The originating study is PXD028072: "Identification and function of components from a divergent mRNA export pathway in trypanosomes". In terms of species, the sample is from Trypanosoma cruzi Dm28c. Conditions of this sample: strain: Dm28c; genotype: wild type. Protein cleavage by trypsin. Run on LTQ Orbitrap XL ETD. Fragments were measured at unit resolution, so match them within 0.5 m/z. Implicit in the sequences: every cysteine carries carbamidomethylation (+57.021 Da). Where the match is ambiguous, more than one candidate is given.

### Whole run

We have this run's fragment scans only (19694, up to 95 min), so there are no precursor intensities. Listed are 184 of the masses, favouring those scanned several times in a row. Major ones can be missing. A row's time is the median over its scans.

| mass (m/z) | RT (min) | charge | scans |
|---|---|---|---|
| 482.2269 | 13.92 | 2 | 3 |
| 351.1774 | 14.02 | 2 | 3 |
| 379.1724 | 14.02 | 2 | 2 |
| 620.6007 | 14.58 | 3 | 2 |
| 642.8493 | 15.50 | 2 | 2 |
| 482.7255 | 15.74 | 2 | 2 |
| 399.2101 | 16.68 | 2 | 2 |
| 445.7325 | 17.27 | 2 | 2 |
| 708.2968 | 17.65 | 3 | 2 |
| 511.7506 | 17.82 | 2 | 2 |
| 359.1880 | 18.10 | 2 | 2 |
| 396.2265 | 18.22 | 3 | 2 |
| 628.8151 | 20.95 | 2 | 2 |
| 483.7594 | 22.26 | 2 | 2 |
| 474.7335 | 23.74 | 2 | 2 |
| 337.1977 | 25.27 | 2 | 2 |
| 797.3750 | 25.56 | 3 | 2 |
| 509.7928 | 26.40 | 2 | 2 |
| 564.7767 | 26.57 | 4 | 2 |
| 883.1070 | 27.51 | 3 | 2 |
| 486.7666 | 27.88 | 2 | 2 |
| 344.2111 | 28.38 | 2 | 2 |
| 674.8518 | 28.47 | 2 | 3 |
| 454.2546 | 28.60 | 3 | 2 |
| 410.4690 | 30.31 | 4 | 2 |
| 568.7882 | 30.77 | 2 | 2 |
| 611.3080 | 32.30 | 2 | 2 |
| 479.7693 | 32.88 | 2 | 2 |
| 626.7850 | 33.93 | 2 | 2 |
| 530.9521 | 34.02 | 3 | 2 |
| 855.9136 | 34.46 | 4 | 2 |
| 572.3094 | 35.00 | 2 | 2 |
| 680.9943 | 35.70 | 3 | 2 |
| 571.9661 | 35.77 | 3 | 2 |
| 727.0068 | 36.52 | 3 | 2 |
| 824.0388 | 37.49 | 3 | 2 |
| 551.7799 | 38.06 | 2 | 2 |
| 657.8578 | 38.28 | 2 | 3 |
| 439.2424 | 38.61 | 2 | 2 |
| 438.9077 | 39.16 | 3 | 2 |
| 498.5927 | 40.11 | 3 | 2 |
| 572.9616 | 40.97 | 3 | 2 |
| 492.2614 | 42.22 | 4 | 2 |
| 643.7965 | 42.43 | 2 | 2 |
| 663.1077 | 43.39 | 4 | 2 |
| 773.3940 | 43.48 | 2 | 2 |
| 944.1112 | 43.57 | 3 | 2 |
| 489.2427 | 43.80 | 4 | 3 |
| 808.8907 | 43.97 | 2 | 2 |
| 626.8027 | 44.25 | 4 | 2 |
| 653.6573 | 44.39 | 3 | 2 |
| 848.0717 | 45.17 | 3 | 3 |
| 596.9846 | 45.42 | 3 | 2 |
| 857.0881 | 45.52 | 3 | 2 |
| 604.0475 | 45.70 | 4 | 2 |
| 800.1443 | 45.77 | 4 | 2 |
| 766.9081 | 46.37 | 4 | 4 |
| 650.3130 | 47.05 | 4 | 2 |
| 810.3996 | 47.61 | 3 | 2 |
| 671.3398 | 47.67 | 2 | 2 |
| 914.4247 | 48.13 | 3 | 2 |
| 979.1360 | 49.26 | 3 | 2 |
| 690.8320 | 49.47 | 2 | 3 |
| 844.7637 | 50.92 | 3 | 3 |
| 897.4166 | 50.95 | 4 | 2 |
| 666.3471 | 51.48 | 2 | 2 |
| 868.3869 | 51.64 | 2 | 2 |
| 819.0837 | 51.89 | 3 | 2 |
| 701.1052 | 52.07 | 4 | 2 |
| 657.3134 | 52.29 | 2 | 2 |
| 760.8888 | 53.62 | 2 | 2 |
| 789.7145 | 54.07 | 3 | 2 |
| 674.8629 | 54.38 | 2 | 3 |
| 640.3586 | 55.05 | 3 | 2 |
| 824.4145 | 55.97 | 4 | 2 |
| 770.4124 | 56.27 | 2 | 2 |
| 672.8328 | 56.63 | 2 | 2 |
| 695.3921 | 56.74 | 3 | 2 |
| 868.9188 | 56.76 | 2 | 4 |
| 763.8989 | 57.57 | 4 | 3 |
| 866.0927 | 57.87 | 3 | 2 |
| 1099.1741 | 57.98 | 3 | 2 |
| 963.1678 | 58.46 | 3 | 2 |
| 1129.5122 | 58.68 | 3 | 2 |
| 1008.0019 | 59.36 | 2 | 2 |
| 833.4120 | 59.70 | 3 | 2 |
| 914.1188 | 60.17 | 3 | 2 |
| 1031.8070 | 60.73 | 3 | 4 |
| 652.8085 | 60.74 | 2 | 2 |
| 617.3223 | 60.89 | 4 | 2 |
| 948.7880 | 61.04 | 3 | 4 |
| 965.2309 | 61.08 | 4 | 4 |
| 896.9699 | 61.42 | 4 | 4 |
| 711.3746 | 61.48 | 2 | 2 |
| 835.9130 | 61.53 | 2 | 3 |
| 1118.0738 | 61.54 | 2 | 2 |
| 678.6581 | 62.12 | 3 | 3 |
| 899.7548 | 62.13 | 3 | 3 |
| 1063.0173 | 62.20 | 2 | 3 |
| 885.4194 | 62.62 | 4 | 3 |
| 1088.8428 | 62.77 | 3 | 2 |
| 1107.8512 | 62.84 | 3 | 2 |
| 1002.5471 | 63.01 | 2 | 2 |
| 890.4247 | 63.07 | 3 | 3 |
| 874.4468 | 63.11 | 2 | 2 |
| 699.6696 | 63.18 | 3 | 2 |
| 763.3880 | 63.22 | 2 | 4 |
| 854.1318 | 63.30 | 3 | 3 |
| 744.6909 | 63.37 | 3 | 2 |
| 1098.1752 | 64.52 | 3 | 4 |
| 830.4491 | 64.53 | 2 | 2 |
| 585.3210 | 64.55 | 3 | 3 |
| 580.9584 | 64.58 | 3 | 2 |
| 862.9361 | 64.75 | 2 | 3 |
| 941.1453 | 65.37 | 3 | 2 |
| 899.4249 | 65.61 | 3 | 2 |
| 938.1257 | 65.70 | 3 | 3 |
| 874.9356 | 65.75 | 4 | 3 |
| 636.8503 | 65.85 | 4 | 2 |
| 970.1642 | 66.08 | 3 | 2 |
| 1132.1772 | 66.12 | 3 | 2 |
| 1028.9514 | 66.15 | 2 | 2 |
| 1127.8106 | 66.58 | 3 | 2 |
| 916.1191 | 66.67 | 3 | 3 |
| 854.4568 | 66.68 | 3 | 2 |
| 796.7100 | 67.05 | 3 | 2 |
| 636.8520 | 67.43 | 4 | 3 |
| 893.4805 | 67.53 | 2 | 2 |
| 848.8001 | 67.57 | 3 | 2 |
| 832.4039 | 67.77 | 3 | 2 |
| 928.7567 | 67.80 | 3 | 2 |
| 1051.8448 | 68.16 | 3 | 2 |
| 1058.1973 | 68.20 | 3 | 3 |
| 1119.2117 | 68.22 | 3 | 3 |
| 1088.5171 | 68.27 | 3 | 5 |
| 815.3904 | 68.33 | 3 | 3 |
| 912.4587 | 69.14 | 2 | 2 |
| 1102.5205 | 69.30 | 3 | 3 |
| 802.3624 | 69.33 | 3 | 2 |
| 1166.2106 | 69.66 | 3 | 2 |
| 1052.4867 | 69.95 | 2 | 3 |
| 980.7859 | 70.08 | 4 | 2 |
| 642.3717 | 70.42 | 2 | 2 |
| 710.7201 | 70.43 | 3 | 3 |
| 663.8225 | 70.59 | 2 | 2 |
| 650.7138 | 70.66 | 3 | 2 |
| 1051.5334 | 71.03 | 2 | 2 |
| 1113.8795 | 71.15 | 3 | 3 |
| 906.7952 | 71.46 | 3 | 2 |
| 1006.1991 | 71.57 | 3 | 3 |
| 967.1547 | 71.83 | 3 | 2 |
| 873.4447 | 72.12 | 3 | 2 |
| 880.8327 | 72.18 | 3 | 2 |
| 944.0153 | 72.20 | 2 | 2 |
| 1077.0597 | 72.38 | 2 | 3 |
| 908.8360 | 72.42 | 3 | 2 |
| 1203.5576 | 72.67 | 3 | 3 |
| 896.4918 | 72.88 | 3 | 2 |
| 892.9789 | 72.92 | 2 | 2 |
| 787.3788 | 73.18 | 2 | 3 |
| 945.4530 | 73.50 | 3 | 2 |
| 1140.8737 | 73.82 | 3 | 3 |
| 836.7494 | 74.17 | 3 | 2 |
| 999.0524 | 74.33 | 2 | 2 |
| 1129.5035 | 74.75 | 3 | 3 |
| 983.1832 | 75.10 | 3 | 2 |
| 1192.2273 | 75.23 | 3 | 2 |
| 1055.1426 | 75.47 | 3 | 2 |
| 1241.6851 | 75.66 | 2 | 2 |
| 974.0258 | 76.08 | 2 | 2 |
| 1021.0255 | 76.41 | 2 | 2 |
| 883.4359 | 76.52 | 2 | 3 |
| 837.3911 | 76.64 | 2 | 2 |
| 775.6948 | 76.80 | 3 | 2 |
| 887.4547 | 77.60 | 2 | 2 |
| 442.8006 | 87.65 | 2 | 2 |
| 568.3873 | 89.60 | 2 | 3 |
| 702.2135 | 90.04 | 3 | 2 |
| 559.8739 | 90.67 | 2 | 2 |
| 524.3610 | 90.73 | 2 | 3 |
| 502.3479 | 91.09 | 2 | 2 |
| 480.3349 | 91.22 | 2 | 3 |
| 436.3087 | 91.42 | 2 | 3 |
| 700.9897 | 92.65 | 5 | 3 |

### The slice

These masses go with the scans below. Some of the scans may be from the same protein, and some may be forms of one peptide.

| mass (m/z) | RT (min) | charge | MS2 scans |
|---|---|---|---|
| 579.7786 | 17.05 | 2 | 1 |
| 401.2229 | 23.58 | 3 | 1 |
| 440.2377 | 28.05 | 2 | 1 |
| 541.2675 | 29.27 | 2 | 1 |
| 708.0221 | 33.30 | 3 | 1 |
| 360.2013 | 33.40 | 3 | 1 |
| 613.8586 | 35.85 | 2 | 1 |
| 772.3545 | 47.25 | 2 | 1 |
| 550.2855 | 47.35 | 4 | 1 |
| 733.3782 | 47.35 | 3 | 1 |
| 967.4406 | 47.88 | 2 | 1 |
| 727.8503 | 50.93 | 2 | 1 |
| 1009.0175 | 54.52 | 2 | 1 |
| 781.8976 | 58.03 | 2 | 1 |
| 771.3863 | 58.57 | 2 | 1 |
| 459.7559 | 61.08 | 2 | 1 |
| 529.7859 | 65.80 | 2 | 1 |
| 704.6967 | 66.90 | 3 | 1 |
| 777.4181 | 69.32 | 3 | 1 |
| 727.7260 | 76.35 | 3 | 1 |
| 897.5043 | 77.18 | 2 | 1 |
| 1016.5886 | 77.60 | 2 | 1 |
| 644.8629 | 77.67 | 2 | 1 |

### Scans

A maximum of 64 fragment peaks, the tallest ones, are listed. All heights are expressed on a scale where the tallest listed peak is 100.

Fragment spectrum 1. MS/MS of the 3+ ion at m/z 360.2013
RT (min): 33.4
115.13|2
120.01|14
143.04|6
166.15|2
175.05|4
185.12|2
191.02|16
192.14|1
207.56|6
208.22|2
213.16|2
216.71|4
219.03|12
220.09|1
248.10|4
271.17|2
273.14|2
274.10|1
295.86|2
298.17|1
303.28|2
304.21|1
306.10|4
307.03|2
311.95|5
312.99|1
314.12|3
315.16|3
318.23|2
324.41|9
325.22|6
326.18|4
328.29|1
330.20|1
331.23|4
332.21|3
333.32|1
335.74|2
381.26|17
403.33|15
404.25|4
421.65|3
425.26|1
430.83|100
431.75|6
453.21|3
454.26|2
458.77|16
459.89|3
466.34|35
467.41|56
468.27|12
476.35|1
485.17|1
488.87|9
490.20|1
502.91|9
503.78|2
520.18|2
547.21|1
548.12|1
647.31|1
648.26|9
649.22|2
Peak annotations:
- y1, 175.05
- y5, 648.26
- y6^2+, 381.26
- y7^2+, 430.83
- y8^2+, 466.34
- b2, 219.03
- b3, 318.23
- a2, 191.02
- b6^2+ or y5^2+, 324.41
- Imm-F, 120.01
- y5 isotope, 649.22
Leading candidate: FAVITDEKR
Reliability: 99%
Source protein: Alcohol dehydrogenase 4 (TCDM_02375, V5BRQ8)

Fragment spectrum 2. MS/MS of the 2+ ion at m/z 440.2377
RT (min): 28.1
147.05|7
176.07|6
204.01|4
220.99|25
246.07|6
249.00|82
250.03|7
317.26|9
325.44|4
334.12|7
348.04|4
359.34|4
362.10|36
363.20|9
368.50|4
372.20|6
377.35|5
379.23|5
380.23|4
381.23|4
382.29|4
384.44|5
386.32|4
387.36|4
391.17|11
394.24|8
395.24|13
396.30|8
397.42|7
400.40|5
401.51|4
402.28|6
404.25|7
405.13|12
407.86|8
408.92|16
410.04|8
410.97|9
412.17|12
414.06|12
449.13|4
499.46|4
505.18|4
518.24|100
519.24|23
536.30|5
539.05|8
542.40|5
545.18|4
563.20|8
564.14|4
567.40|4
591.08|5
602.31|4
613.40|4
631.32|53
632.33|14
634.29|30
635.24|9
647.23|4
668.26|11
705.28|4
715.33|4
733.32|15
Peak annotations:
- y1, 147.05
- y2, 246.07
- y3, 317.26
- y5, 518.24
- y6, 631.32
- b2, 249.00
- b3, 362.10
- b4, 449.13
- b5, 563.20
- b6, 634.29
- b7, 733.32
- y6-H2O, 613.40
- b5-H2O, 545.18
- b7-H2O, 715.33
- a2, 220.99
- a3, 334.12
- a7, 705.28
- b3 isotope, 363.20
- y5 isotope, 519.24
- b5 isotope, 564.14
- y6 isotope, 632.33
- b6 isotope, 635.24
Leading candidate: [Gln->pyro-Glu]-QHLSNAVK
Reliability: 99%
Source protein: Alcohol dehydrogenase 4 (TCDM_02375, V5BRQ8)

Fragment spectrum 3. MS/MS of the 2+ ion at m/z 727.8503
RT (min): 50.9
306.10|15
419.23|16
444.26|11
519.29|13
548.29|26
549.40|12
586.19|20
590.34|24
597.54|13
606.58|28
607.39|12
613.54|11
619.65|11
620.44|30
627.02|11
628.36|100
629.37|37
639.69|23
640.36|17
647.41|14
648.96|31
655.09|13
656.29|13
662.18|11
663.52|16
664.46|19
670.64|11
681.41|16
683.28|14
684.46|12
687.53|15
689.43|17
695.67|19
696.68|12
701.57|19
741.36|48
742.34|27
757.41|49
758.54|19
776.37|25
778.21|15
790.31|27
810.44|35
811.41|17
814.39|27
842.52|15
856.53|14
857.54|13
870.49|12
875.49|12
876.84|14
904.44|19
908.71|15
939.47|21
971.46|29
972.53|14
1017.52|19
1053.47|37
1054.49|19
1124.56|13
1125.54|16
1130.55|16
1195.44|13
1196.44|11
Peak annotations:
- y2, 306.10
- y3, 419.23
- y4, 548.29
- y6, 810.44
- y7, 939.47
- y8, 1053.47
- y9, 1124.56
- y10, 1195.44
- y11^2+, 648.96
- b7-NH3, 628.36
- y4 isotope, 549.40
- b7-NH3 isotope, 629.37
- y6 isotope, 811.41
- y8 isotope, 1054.49
- y10 isotope, 1196.44
Leading candidate: SATAANEVYEIMR
Reliability: 95%
Source protein: Rab-GAP TBC domain-containing protein (TCDM_08164, V5B8C0)

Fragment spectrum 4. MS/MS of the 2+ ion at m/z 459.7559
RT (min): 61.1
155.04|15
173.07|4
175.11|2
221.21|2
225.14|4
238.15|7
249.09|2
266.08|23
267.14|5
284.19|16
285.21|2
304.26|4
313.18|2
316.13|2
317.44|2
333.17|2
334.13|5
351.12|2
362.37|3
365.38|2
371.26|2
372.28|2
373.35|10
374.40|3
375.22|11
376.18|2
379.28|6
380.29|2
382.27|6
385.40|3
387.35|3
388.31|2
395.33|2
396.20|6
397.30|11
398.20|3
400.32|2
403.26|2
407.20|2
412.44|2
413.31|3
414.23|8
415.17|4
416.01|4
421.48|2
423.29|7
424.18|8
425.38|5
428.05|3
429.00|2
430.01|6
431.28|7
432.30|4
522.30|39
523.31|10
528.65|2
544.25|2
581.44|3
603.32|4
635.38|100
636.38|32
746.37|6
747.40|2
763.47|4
Peak annotations:
- y1, 175.11
- y2, 304.26
- y3, 375.22
- y5, 635.38
- b1, 155.04
- b2, 284.19
- b3, 431.28
- y6-H2O, 746.37
- b2-H2O, 266.08
- b3-H2O, 413.31
- b3-NH3, 414.23
- a3, 403.26
- y3 isotope, 376.18
- y5 isotope, 636.38
Leading candidate: [Delta:H(2)C(2)]-KEFIAER
Reliability: 80%
Source protein: RRM domain-containing protein (TCDM_03254, V5B419), if the peptide is right

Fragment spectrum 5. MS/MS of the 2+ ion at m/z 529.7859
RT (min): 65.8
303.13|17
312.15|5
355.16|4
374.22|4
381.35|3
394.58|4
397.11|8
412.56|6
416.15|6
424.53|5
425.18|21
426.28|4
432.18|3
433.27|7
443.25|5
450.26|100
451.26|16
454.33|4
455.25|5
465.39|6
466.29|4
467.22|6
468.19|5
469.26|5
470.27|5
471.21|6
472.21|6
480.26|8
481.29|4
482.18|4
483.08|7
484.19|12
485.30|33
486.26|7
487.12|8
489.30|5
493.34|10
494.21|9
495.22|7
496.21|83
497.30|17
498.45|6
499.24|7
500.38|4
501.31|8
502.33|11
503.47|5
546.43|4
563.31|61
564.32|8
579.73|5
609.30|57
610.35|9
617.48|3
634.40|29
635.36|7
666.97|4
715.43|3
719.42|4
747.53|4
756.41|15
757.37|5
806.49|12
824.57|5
Peak annotations:
- y2, 303.13
- y3, 450.26
- y4, 563.31
- y5, 634.40
- y6, 747.53
- b3, 312.15
- b4, 425.18
- b5, 496.21
- b6, 609.30
- b7, 756.41
- y3-H2O, 432.18
- b4 isotope, 426.28
- y3 isotope, 451.26
- b5 isotope, 497.30
- y4 isotope, 564.32
- b6 isotope, 610.35
- y5 isotope, 635.36
- b7 isotope, 757.37
Leading candidate: [Gln->pyro-Glu]-QAELALFQR
Reliability: 98%
Source protein: Intraflagellar transport protein 80 (TCDM_00530, V5BWZ3)

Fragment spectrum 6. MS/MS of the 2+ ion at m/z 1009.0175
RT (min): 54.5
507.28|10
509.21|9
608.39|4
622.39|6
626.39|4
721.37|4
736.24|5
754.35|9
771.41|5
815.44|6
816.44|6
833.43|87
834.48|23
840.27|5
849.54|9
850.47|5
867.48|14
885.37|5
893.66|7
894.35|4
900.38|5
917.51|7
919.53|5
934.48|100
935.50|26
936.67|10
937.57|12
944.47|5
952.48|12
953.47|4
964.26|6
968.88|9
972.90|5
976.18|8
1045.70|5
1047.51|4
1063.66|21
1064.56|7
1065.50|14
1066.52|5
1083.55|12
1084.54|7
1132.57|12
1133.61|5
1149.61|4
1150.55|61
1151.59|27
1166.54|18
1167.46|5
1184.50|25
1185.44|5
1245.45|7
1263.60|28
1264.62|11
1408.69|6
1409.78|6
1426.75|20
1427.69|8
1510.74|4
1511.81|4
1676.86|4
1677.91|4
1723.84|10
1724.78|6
Peak annotations:
- y4, 507.28
- y7, 833.43
- y8, 934.48
- y9, 1063.66
- y10, 1150.55
- y11, 1263.60
- y12, 1426.75
- y14, 1676.86
- y16^2+, 952.48
- b6, 754.35
- b7, 867.48
- b9, 1083.55
- b10, 1184.50
- b13, 1510.74
- b15, 1723.84
- y7-H2O, 815.44
- y8-NH3, 917.51
- y10-H2O, 1132.57
- y12-H2O, 1408.69
- b7-H2O, 849.54
- b9-H2O, 1065.50
- b10-H2O, 1166.54
- y7 isotope, 834.48
- y8 isotope, 935.50
- y9 isotope, 1064.56
- b9 isotope, 1084.54
- y10 isotope, 1151.59
- b10 isotope, 1185.44
- y12 isotope, 1427.69
- b13 isotope, 1511.81
- y14 isotope, 1677.91
- b15 isotope, 1724.78
Leading candidate: IVQSYYLSETPTQNVFK
Reliability: 99%
Source protein: Fatty acyl CoA synthetase (TCDM_11993, V5AZ02)

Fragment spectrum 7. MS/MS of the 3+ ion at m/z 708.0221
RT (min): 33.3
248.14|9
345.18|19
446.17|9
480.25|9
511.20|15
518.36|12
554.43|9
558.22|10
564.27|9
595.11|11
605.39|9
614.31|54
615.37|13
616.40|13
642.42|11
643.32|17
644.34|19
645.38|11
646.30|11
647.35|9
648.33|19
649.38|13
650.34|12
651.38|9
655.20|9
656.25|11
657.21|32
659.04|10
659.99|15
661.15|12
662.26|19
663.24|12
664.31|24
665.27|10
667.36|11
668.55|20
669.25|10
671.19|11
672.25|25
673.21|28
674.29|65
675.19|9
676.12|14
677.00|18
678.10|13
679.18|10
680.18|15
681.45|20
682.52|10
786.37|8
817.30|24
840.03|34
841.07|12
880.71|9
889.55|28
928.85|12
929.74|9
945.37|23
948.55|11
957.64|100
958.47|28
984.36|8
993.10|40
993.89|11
Peak annotations:
- y2, 248.14
- y3, 345.18
- y5, 558.22
- y7, 786.37
- y19^2+, 957.64
- y20^2+, 993.10
- b11^2+, 518.36
- b17^2+, 840.03
- b18^2+, 889.55
Leading candidate: HAGGVGVRGDEATEVENVPTK
Reliability: 90%
Source protein: Uncharacterized protein (TCDM_00002, V5BXN2)

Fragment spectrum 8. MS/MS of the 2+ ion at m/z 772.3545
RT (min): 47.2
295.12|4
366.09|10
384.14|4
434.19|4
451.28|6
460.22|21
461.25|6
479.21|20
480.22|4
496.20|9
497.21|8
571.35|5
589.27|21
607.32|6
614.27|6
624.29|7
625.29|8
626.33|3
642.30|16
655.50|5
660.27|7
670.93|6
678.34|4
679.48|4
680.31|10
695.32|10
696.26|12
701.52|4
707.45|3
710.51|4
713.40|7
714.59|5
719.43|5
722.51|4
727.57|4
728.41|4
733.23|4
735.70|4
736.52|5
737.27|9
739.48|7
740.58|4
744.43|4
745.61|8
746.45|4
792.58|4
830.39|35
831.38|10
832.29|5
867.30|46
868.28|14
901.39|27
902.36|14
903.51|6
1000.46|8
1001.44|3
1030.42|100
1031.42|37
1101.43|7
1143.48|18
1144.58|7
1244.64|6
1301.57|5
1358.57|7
Peak annotations:
- y4, 460.22
- y5, 589.27
- y7, 867.30
- y7^2+, 434.19
- y8, 1030.42
- y9, 1143.48
- y10, 1244.64
- y11, 1301.57
- y12, 1358.57
- y12^2+, 680.31
- y13^2+, 737.27
- y5-H2O, 571.35
- y11-H2O^2+, 642.30
- b5-NH3, 384.14
- b6-H2O, 496.20
- b7-NH3, 660.27
- y4 isotope, 461.25
- y7 isotope, 868.28
- y8 isotope, 1031.42
- y9 isotope, 1144.58
Leading candidate: ANGGTIYDYEGLDR
Reliability: 99%
Source protein: Alcohol dehydrogenase 4 (TCDM_02375, V5BRQ8)

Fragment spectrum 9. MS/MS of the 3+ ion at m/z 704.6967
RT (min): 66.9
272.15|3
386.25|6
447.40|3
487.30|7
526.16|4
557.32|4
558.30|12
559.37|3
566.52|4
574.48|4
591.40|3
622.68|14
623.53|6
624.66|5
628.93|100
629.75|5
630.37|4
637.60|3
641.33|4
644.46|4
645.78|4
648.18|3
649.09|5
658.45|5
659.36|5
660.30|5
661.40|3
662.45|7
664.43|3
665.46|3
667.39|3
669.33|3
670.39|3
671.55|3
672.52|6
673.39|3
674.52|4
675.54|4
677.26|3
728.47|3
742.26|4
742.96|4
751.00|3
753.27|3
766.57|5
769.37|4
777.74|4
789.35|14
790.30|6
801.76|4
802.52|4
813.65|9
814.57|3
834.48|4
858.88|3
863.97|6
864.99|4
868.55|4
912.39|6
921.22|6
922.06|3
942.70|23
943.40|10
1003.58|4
Peak annotations:
- y2, 272.15
- y3, 386.25
- y4, 487.30
- y5, 558.30
- y7, 789.35
- y12^2+, 658.45
- y18^2+, 942.70
- y18^3+, 628.93
- b9, 868.55
- b16^2+, 813.65
- b17^2+, 863.97
- y11^2+ or y18-H2O^3+, 622.68
- y5 isotope, 559.37
- y7 isotope, 790.30
Leading candidate: DIPALAESALKDVCAATNPR
Reliability: 99%
Source protein: Alcohol dehydrogenase 4 (TCDM_02375, V5BRQ8)

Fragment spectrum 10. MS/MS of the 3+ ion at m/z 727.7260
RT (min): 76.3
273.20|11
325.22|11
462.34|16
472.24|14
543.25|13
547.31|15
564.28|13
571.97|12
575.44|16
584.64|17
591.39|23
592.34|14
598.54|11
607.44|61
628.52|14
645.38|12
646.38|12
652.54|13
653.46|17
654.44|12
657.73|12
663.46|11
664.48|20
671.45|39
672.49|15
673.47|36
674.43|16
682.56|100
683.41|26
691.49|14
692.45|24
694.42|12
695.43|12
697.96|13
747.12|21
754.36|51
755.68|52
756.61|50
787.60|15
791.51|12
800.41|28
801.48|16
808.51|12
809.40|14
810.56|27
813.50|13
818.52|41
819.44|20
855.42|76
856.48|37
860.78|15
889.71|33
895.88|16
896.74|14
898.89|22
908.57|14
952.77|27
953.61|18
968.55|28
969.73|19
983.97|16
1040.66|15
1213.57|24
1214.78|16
Peak annotations:
- y4, 462.34
- y5, 591.39
- y6, 754.36
- y7, 855.42
- y8, 968.55
- y10^2+, 584.64
- y12^2+, 682.56
- y13^2+, 755.68
- b3, 273.20
- b7, 671.45
- b8, 818.52
- b11^2+, 571.97
- b12^2+, 607.44
- b16^2+, 860.78
- b18^2+, 952.77
- y12-H2O^2+, 673.47
- y16-H2O^2+, 889.71
- b12-H2O^2+, 598.54
- b7 isotope, 672.49
- b8 isotope, 819.44
- y7 isotope, 856.48
- y8 isotope, 969.73
Leading candidate: SQGITALFPVQALTYEAIMK
Reliability: 99%
Source protein: RNA helicase (TCDM_07268, V5BEY7)

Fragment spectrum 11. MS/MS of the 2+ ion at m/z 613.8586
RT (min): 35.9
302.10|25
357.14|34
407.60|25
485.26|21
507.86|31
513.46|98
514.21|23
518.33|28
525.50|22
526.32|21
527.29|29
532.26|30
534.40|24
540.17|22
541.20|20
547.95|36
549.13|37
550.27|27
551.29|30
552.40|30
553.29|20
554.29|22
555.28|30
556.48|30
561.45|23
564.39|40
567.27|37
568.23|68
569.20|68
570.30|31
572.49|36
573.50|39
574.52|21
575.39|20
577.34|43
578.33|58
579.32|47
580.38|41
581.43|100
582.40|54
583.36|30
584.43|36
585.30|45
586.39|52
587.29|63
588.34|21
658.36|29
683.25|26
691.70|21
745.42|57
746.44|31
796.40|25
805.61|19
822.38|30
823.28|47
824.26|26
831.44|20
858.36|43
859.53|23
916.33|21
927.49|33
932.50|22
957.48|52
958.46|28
Peak annotations: nothing assigned
Leading candidate: no reliable match

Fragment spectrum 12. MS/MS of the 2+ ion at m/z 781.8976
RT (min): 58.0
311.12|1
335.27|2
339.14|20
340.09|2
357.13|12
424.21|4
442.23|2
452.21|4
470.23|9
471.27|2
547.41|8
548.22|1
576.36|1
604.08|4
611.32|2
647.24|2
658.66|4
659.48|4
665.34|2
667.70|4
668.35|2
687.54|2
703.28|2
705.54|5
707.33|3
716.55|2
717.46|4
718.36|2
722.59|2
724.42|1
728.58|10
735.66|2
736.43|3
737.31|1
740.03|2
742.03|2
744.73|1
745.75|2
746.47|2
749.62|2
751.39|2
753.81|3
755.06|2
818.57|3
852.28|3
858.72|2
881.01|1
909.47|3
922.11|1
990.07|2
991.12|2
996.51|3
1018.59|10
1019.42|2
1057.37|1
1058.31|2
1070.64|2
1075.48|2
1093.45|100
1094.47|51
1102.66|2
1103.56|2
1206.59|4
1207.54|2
Peak annotations:
- y3, 335.27
- y8, 909.47
- y9, 996.51
- y10, 1093.45
- y10^2+, 547.41
- y11, 1206.59
- y13^2+, 717.46
- b3, 357.13
- b4, 470.23
- b3-H2O, 339.14
- b4-H2O, 452.21
- a4, 442.23
- b4 isotope, 471.27
- y10 isotope, 1094.47
- y11 isotope, 1207.54
Leading candidate: EVQIPSGFEQLGMK
Reliability: 99%
Source protein: Alcohol dehydrogenase 4 (TCDM_02375, V5BRQ8)

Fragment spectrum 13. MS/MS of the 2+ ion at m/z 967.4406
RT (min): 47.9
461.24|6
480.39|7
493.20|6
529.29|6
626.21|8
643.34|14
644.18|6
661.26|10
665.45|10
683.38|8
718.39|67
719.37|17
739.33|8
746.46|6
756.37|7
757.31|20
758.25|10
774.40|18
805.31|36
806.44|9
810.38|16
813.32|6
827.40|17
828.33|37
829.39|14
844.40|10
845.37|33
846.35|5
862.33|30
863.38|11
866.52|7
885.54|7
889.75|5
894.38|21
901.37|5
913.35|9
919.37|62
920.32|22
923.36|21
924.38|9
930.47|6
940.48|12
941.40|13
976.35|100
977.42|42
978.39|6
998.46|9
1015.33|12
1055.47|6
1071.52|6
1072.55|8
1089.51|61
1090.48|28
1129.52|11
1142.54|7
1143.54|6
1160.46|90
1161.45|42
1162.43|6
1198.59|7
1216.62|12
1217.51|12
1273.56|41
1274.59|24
Peak annotations:
- y4, 493.20
- y6, 718.39
- y7, 805.31
- y8, 862.33
- y9, 919.37
- y10, 976.35
- y11, 1089.51
- y12, 1160.46
- y13, 1273.56
- b4, 461.24
- b6, 661.26
- b7, 774.40
- b8, 845.37
- b10, 1015.33
- b11, 1072.55
- b12, 1129.52
- b13, 1216.62
- y8-H2O, 844.40
- y9-H2O, 901.37
- y11-H2O, 1071.52
- y12-H2O, 1142.54
- b6-H2O, 643.34
- b7-H2O, 756.37
- b7-NH3, 757.31
- b8-H2O, 827.40
- b8-NH3, 828.33
- b9-H2O, 940.48
- b9-NH3, 941.40
- b10-NH3, 998.46
- b11-NH3, 1055.47
- b13-H2O, 1198.59
- a7, 746.46
- a9, 930.47
- y6 isotope, 719.37
- b7-NH3 isotope, 758.25
- y7 isotope, 806.44
- b8-NH3 isotope, 829.39
- b8 isotope, 846.35
- y8 isotope, 863.38
- y9 isotope, 920.32
- y10 isotope, 977.42
- y11 isotope, 1090.48
- y12 isotope, 1161.45
- b13 isotope, 1217.51
- y13 isotope, 1274.59
Leading candidate: NACDSIIAIGGGSPQDCAK
Reliability: 99%
Source protein: Alcohol dehydrogenase 4 (TCDM_02375, V5BRQ8)

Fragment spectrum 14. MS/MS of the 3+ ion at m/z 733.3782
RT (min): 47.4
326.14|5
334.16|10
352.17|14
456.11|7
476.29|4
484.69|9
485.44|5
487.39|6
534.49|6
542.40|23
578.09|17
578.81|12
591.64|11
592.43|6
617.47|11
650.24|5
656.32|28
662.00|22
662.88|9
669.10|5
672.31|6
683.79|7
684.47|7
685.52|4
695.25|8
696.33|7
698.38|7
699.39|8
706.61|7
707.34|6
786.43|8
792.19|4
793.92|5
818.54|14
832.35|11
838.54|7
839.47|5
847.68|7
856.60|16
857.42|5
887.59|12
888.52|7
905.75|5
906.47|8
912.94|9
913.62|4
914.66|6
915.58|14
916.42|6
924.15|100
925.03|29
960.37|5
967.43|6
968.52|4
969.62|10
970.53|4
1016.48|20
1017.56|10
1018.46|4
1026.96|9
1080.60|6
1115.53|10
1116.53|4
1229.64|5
Peak annotations:
- y4, 487.39
- y7, 786.43
- y8, 887.59
- y9, 1016.48
- y10, 1115.53
- y11, 1229.64
- y12^2+, 683.79
- y15^2+, 818.54
- y17^2+, 924.15
- y18^3+, 662.00
- b3, 352.17
- b8, 832.35
- b10^2+, 542.40
- b11^2+, 591.64
- b12^2+, 656.32
- b16^2+, 856.60
- b17^2+, 912.94
- b19^2+, 1026.96
- b3-H2O, 334.16
- b18^2+ or b9, 969.62
- y8 isotope, 888.52
- y9 isotope, 1017.56
- y10 isotope, 1116.53
Leading candidate: DVHPNPTAHNVETGLELLNK
Reliability: 99%
Source protein: Alcohol dehydrogenase 4 (TCDM_02375, V5BRQ8)

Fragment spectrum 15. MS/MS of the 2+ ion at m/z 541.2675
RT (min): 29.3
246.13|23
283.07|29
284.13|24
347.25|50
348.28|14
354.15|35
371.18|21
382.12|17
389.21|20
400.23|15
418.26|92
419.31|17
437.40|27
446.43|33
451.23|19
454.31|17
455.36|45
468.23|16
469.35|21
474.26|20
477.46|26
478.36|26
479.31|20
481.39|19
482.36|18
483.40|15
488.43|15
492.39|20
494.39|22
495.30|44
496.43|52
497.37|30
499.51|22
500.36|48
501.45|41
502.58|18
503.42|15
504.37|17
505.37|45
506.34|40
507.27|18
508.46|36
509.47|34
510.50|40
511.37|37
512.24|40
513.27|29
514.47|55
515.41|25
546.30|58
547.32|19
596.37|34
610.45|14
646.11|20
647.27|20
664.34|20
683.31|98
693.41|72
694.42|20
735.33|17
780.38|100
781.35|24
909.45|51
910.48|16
Peak annotations:
- y2, 246.13
- y3, 347.25
- y4, 418.26
- y5, 546.30
- y6, 693.41
- y7, 780.38
- y8, 909.45
- y8^2+, 455.36
- b4, 389.21
- b6, 664.34
- b7, 735.33
- y4-H2O, 400.23
- b4-H2O, 371.18
- b6-NH3, 647.27
- y4 isotope, 419.31
- y5 isotope, 547.32
- y6 isotope, 694.42
- y7 isotope, 781.35
- y8 isotope, 910.48
Leading candidate: ATESFQATAR
Reliability: 99%
Source protein: Fatty acyl CoA synthetase (TCDM_11993, V5AZ02)

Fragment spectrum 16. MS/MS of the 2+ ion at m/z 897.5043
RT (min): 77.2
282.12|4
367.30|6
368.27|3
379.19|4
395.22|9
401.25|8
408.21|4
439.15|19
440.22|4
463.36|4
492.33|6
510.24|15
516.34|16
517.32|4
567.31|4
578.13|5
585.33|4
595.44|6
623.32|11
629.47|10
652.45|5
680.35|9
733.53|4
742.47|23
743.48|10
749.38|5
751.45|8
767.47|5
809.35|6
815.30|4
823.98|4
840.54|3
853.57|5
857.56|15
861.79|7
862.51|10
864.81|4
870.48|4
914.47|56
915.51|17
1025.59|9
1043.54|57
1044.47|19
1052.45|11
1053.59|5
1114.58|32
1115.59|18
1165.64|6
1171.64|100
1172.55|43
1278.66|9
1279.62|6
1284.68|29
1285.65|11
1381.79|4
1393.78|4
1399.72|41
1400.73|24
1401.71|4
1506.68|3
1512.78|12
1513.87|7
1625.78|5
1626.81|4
Peak annotations:
- y3, 401.25
- y4, 516.34
- y5, 629.47
- y6, 742.47
- y7, 857.56
- y8, 914.47
- y9, 1043.54
- y10, 1114.58
- y11, 1171.64
- y12, 1284.68
- y13, 1399.72
- y14, 1512.78
- y15, 1625.78
- b3, 282.12
- b4, 395.22
- b5, 510.24
- b6, 623.32
- b7, 680.35
- b8, 751.45
- b11, 1052.45
- b12, 1165.64
- b13, 1278.66
- b14, 1393.78
- b15, 1506.68
- y7-NH3, 840.54
- y9-H2O, 1025.59
- y13-H2O, 1381.79
- b5-H2O, 492.33
- b8-H2O, 733.53
- a4, 367.30
- a6, 595.44
- a7, 652.45
- y4 isotope, 517.32
- y6 isotope, 743.48
- y8 isotope, 915.51
- y9 isotope, 1044.47
- b11 isotope, 1053.59
- y10 isotope, 1115.59
- y11 isotope, 1172.55
- b13 isotope, 1279.62
- y12 isotope, 1285.65
- y13 isotope, 1400.73
- y14 isotope, 1513.87
- y15 isotope, 1626.81
Leading candidate: APLIDLGAEGDLIDILR
Reliability: 99%
Source protein: Rab-GAP TBC domain-containing protein (TCDM_08164, V5B8C0)

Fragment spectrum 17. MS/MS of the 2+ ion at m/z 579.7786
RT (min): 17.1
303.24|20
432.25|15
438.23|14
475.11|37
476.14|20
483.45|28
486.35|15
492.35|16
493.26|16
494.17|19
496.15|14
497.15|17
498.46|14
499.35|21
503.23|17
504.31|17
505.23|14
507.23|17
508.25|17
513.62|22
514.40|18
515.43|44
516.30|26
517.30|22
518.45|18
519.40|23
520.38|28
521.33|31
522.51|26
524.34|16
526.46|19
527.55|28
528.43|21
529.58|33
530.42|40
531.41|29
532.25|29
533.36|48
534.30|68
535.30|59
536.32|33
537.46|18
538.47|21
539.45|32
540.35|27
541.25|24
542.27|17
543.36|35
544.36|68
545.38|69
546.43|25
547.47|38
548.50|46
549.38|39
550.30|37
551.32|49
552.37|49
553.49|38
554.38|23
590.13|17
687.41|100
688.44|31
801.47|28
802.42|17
Peak annotations:
- y2, 303.24
- y3, 432.25
- y4, 503.23
- y5, 590.13
- y6, 687.41
- y7, 801.47
- y6 isotope, 688.44
- y7 isotope, 802.42
Leading candidate: NGGENPSAEKR
Reliability: 99%
Source protein: RNA helicase (TCDM_07268, V5BEY7)

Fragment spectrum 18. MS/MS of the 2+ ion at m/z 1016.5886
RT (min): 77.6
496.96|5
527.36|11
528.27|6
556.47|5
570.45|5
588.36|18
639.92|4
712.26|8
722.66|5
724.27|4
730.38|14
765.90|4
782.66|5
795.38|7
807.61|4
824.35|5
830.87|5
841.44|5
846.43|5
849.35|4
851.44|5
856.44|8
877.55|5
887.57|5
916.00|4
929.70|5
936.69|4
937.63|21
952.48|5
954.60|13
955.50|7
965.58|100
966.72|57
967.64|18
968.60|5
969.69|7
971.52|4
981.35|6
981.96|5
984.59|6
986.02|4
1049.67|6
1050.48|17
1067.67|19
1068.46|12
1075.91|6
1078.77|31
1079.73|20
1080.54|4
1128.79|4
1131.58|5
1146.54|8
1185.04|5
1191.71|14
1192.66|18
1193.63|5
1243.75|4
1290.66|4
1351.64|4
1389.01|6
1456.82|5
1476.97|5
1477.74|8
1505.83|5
Peak annotations:
- y5, 527.36
- y9, 965.58
- y10, 1078.77
- y11, 1191.71
- y14, 1476.97
- b6, 556.47
- b9, 841.44
- b10, 954.60
- b11, 1067.67
- b15, 1505.83
- b8-H2O, 724.27
- b10-NH3, 937.63
- b11-H2O, 1049.67
- b11-NH3, 1050.48
- b12-H2O, 1146.54
- b10 isotope, 955.50
- y9 isotope, 966.72
- y10 isotope, 1079.73
Leading candidate: GNDVGIDAVLLPEVIPAIVK
Reliability: 90%
Source protein: Clp1 P-loop domain-containing protein (C3747_15g169, A0A2V2XC71)

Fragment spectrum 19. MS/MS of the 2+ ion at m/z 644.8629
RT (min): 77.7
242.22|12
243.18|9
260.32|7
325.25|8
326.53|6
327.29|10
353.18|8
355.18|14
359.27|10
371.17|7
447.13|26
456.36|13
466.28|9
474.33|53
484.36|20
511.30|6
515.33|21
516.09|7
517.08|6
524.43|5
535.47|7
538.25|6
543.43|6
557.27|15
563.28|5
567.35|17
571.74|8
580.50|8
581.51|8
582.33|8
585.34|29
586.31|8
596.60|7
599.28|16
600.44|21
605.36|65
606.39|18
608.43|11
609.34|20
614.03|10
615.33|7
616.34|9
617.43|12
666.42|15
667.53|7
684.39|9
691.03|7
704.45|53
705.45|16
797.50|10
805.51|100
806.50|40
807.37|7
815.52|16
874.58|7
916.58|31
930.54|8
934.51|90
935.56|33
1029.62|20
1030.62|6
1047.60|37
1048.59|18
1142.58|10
Peak annotations:
- y2, 260.32
- y3, 359.27
- y4, 474.33
- y5, 605.36
- y6, 704.45
- y7, 805.51
- y8, 934.51
- y9, 1047.60
- y9^2+, 524.43
- y11^2+, 609.34
- b3, 242.22
- b4, 355.18
- b5, 484.36
- b6, 585.34
- b7, 684.39
- b8, 815.52
- b9, 930.54
- b11, 1142.58
- b5-H2O, 466.28
- b6-H2O, 567.35
- b7-H2O, 666.42
- b8-H2O, 797.50
- a4, 327.29
- a5 or y4-H2O, 456.36
- b10 or y9-H2O, 1029.62
- b6 isotope, 586.31
- y5 isotope, 606.39
- b7-H2O isotope, 667.53
- y6 isotope, 705.45
- y7 isotope, 806.50
- y8 isotope, 935.56
- y9 isotope, 1048.59
Leading candidate: AGILETVMDVLK
Reliability: 99%
Source protein: Alcohol dehydrogenase 4 (TCDM_02375, V5BRQ8)

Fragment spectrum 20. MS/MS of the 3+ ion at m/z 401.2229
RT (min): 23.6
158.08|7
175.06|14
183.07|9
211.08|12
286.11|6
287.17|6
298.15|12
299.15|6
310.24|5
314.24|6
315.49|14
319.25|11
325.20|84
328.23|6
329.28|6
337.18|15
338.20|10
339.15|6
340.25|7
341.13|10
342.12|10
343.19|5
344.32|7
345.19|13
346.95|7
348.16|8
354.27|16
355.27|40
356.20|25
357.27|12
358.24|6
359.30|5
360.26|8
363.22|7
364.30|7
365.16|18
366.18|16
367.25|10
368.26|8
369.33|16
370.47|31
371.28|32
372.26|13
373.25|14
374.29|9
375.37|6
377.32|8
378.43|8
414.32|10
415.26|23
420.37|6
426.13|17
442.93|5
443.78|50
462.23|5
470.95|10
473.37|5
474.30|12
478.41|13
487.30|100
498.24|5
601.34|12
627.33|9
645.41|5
Peak annotations: nothing assigned
Leading candidate: no reliable match

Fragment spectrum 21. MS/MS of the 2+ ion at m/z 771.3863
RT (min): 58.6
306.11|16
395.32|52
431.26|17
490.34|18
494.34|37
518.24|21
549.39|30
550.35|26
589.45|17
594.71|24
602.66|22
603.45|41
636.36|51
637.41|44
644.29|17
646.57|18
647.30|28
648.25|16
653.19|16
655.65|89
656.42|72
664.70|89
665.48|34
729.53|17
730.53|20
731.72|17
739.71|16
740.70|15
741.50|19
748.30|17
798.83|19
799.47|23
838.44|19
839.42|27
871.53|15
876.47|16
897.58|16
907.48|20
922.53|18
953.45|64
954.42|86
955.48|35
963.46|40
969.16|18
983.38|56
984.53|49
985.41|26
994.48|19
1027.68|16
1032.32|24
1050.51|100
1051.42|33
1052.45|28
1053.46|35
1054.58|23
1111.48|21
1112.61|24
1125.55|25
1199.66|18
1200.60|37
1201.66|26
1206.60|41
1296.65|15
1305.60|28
Peak annotations:
- y5, 603.45
- y8, 983.38
- y9, 1111.48
- b4, 431.26
- b8-NH3, 922.53
- y6-H2O or a7, 748.30
Leading candidate: FVALQGCYDLLDK
Reliability: 65%
Source protein: Uncharacterized protein (TCDM_00002, V5BXN2), if the peptide is right

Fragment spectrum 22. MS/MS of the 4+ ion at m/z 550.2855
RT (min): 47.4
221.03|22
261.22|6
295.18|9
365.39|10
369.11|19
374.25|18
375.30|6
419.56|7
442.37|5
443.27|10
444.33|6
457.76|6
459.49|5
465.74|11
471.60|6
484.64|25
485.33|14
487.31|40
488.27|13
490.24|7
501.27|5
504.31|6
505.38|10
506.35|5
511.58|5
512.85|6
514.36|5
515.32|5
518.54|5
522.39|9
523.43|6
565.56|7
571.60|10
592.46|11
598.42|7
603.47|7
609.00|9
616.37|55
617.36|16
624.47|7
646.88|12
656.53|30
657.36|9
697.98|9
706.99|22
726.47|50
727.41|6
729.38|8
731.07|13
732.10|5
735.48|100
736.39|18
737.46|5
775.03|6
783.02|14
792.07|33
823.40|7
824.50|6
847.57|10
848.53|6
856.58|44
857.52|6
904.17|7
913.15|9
Same neutral mass as scan 14, at another charge and at about the same time. The peaks in common include scan 14's b12^2+, b16^2+, b17^2+ and y4.
Peak annotations:
- y2, 261.22
- y3, 374.25
- y4, 487.31
- y5, 616.37
- y6, 729.38
- y6^2+, 365.39
- b9^2+, 485.33
- b12^2+, 656.53
- b13^2+, 706.99
- b14^2+, 735.48
- b15^2+, 792.07
- b16^2+, 856.58
- b16^3+, 571.60
- b17^2+, 913.15
- b18^3+, 646.88
- y5-H2O, 598.42
- b13-H2O^2+, 697.98
- b14-H2O^2+, 726.47
- b15-H2O^2+, 783.02
- b16-H2O^2+, 847.57
- y3 isotope, 375.30
- y4 isotope, 488.27
- y5 isotope, 617.36
Leading candidate: DVHPNPTAHNVETGLELLNK
Reliability: 90%
Source protein: Alcohol dehydrogenase 4 (TCDM_02375, V5BRQ8)

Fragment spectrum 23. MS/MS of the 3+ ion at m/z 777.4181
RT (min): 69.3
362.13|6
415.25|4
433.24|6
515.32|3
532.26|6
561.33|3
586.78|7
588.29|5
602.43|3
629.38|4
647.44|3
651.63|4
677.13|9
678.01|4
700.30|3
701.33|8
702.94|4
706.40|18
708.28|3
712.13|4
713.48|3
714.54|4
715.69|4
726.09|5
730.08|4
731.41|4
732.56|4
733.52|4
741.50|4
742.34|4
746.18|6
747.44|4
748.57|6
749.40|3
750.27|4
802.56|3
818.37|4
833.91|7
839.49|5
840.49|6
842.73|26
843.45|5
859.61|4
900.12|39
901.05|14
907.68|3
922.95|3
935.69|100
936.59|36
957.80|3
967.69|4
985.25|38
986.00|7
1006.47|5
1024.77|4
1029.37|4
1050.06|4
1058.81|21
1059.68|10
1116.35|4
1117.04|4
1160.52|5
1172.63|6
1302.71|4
Peak annotations:
- y6, 588.29
- y7, 701.33
- y12, 1302.71
- y13^2+, 730.08
- y15^2+, 842.73
- y16^2+, 900.12
- y17^2+, 935.69
- y18^2+, 985.25
- y19^2+, 1058.81
- y19^3+, 706.40
- b3, 362.13
- b5, 532.26
Leading candidate: VDFVADQPRPLEDFIAVTGLK
Reliability: 99%
Source protein: Rab-GAP TBC domain-containing protein (TCDM_08164, V5B8C0)

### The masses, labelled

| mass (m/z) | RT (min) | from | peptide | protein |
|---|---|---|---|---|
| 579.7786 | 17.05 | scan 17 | NGGENPSAEKR | RNA helicase (V5BEY7) |
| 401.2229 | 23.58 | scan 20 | no label | - |
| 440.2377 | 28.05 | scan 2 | [Gln->pyro-Glu]-QHLSNAVK | Alcohol dehydrogenase 4 (V5BRQ8) |
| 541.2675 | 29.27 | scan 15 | ATESFQATAR | Fatty acyl CoA synthetase (V5AZ02) |
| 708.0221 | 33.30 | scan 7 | HAGGVGVRGDEATEVENVPTK | Uncharacterized protein (V5BXN2) |
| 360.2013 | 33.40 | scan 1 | FAVITDEKR | Alcohol dehydrogenase 4 (V5BRQ8) |
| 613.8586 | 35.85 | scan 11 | no label | - |
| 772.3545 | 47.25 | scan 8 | ANGGTIYDYEGLDR | Alcohol dehydrogenase 4 (V5BRQ8) |
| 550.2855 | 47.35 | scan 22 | DVHPNPTAHNVETGLELLNK | Alcohol dehydrogenase 4 (V5BRQ8) |
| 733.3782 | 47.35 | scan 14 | DVHPNPTAHNVETGLELLNK | Alcohol dehydrogenase 4 (V5BRQ8) |
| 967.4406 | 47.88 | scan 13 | NACDSIIAIGGGSPQDCAK | Alcohol dehydrogenase 4 (V5BRQ8) |
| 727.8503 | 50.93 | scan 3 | SATAANEVYEIMR | Rab-GAP TBC domain-containing protein (V5B8C0) |
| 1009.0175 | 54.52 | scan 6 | IVQSYYLSETPTQNVFK | Fatty acyl CoA synthetase (V5AZ02) |
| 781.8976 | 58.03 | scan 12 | EVQIPSGFEQLGMK | Alcohol dehydrogenase 4 (V5BRQ8) |
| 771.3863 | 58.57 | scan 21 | FVALQGCYDLLDK (uncertain) | Uncharacterized protein (V5BXN2), if the peptide is right |
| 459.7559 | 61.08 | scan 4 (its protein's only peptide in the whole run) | [Delta:H(2)C(2)]-KEFIAER (uncertain) | RRM domain-containing protein (V5B419), if the peptide is right (rests on one peptide) |
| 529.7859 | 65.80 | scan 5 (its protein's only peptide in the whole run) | [Gln->pyro-Glu]-QAELALFQR | Intraflagellar transport protein 80 (V5BWZ3) (rests on one peptide) |
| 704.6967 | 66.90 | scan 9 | DIPALAESALKDVCAATNPR | Alcohol dehydrogenase 4 (V5BRQ8) |
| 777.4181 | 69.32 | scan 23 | VDFVADQPRPLEDFIAVTGLK | Rab-GAP TBC domain-containing protein (V5B8C0) |
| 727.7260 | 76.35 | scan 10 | SQGITALFPVQALTYEAIMK | RNA helicase (V5BEY7) |
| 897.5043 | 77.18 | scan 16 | APLIDLGAEGDLIDILR | Rab-GAP TBC domain-containing protein (V5B8C0) |
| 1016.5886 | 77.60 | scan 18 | GNDVGIDAVLLPEVIPAIVK | Clp1 P-loop domain-containing protein (A0A2V2XC71) |
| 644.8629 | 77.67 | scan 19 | AGILETVMDVLK | Alcohol dehydrogenase 4 (V5BRQ8) |

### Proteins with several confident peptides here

- Scans 1, 2, 8, 9, 12, 13, 14, 19 and 22: 8 peptides of Alcohol dehydrogenase 4 (TCDM_02375, V5BRQ8). These scans cover residues 53-64, 76-114, 121-134, 158-166, 234-241, 342-355 and 358-377 of its 392 residues.
- Scans 3, 16 and 23: 3 peptides of Rab-GAP TBC domain-containing protein (TCDM_08164, V5B8C0). These scans cover residues 44-64, 465-477 and 495-511 of its 569 residues.
- Scans 6 and 15: 2 peptides of Fatty acyl CoA synthetase (TCDM_11993, V5AZ02). These scans cover residues 61-77 and 640-649 of its 703 residues.
- Scans 10 and 17: 2 peptides of RNA helicase (TCDM_07268, V5BEY7). These scans cover residues 13-23 and 67-86 of its 616 residues.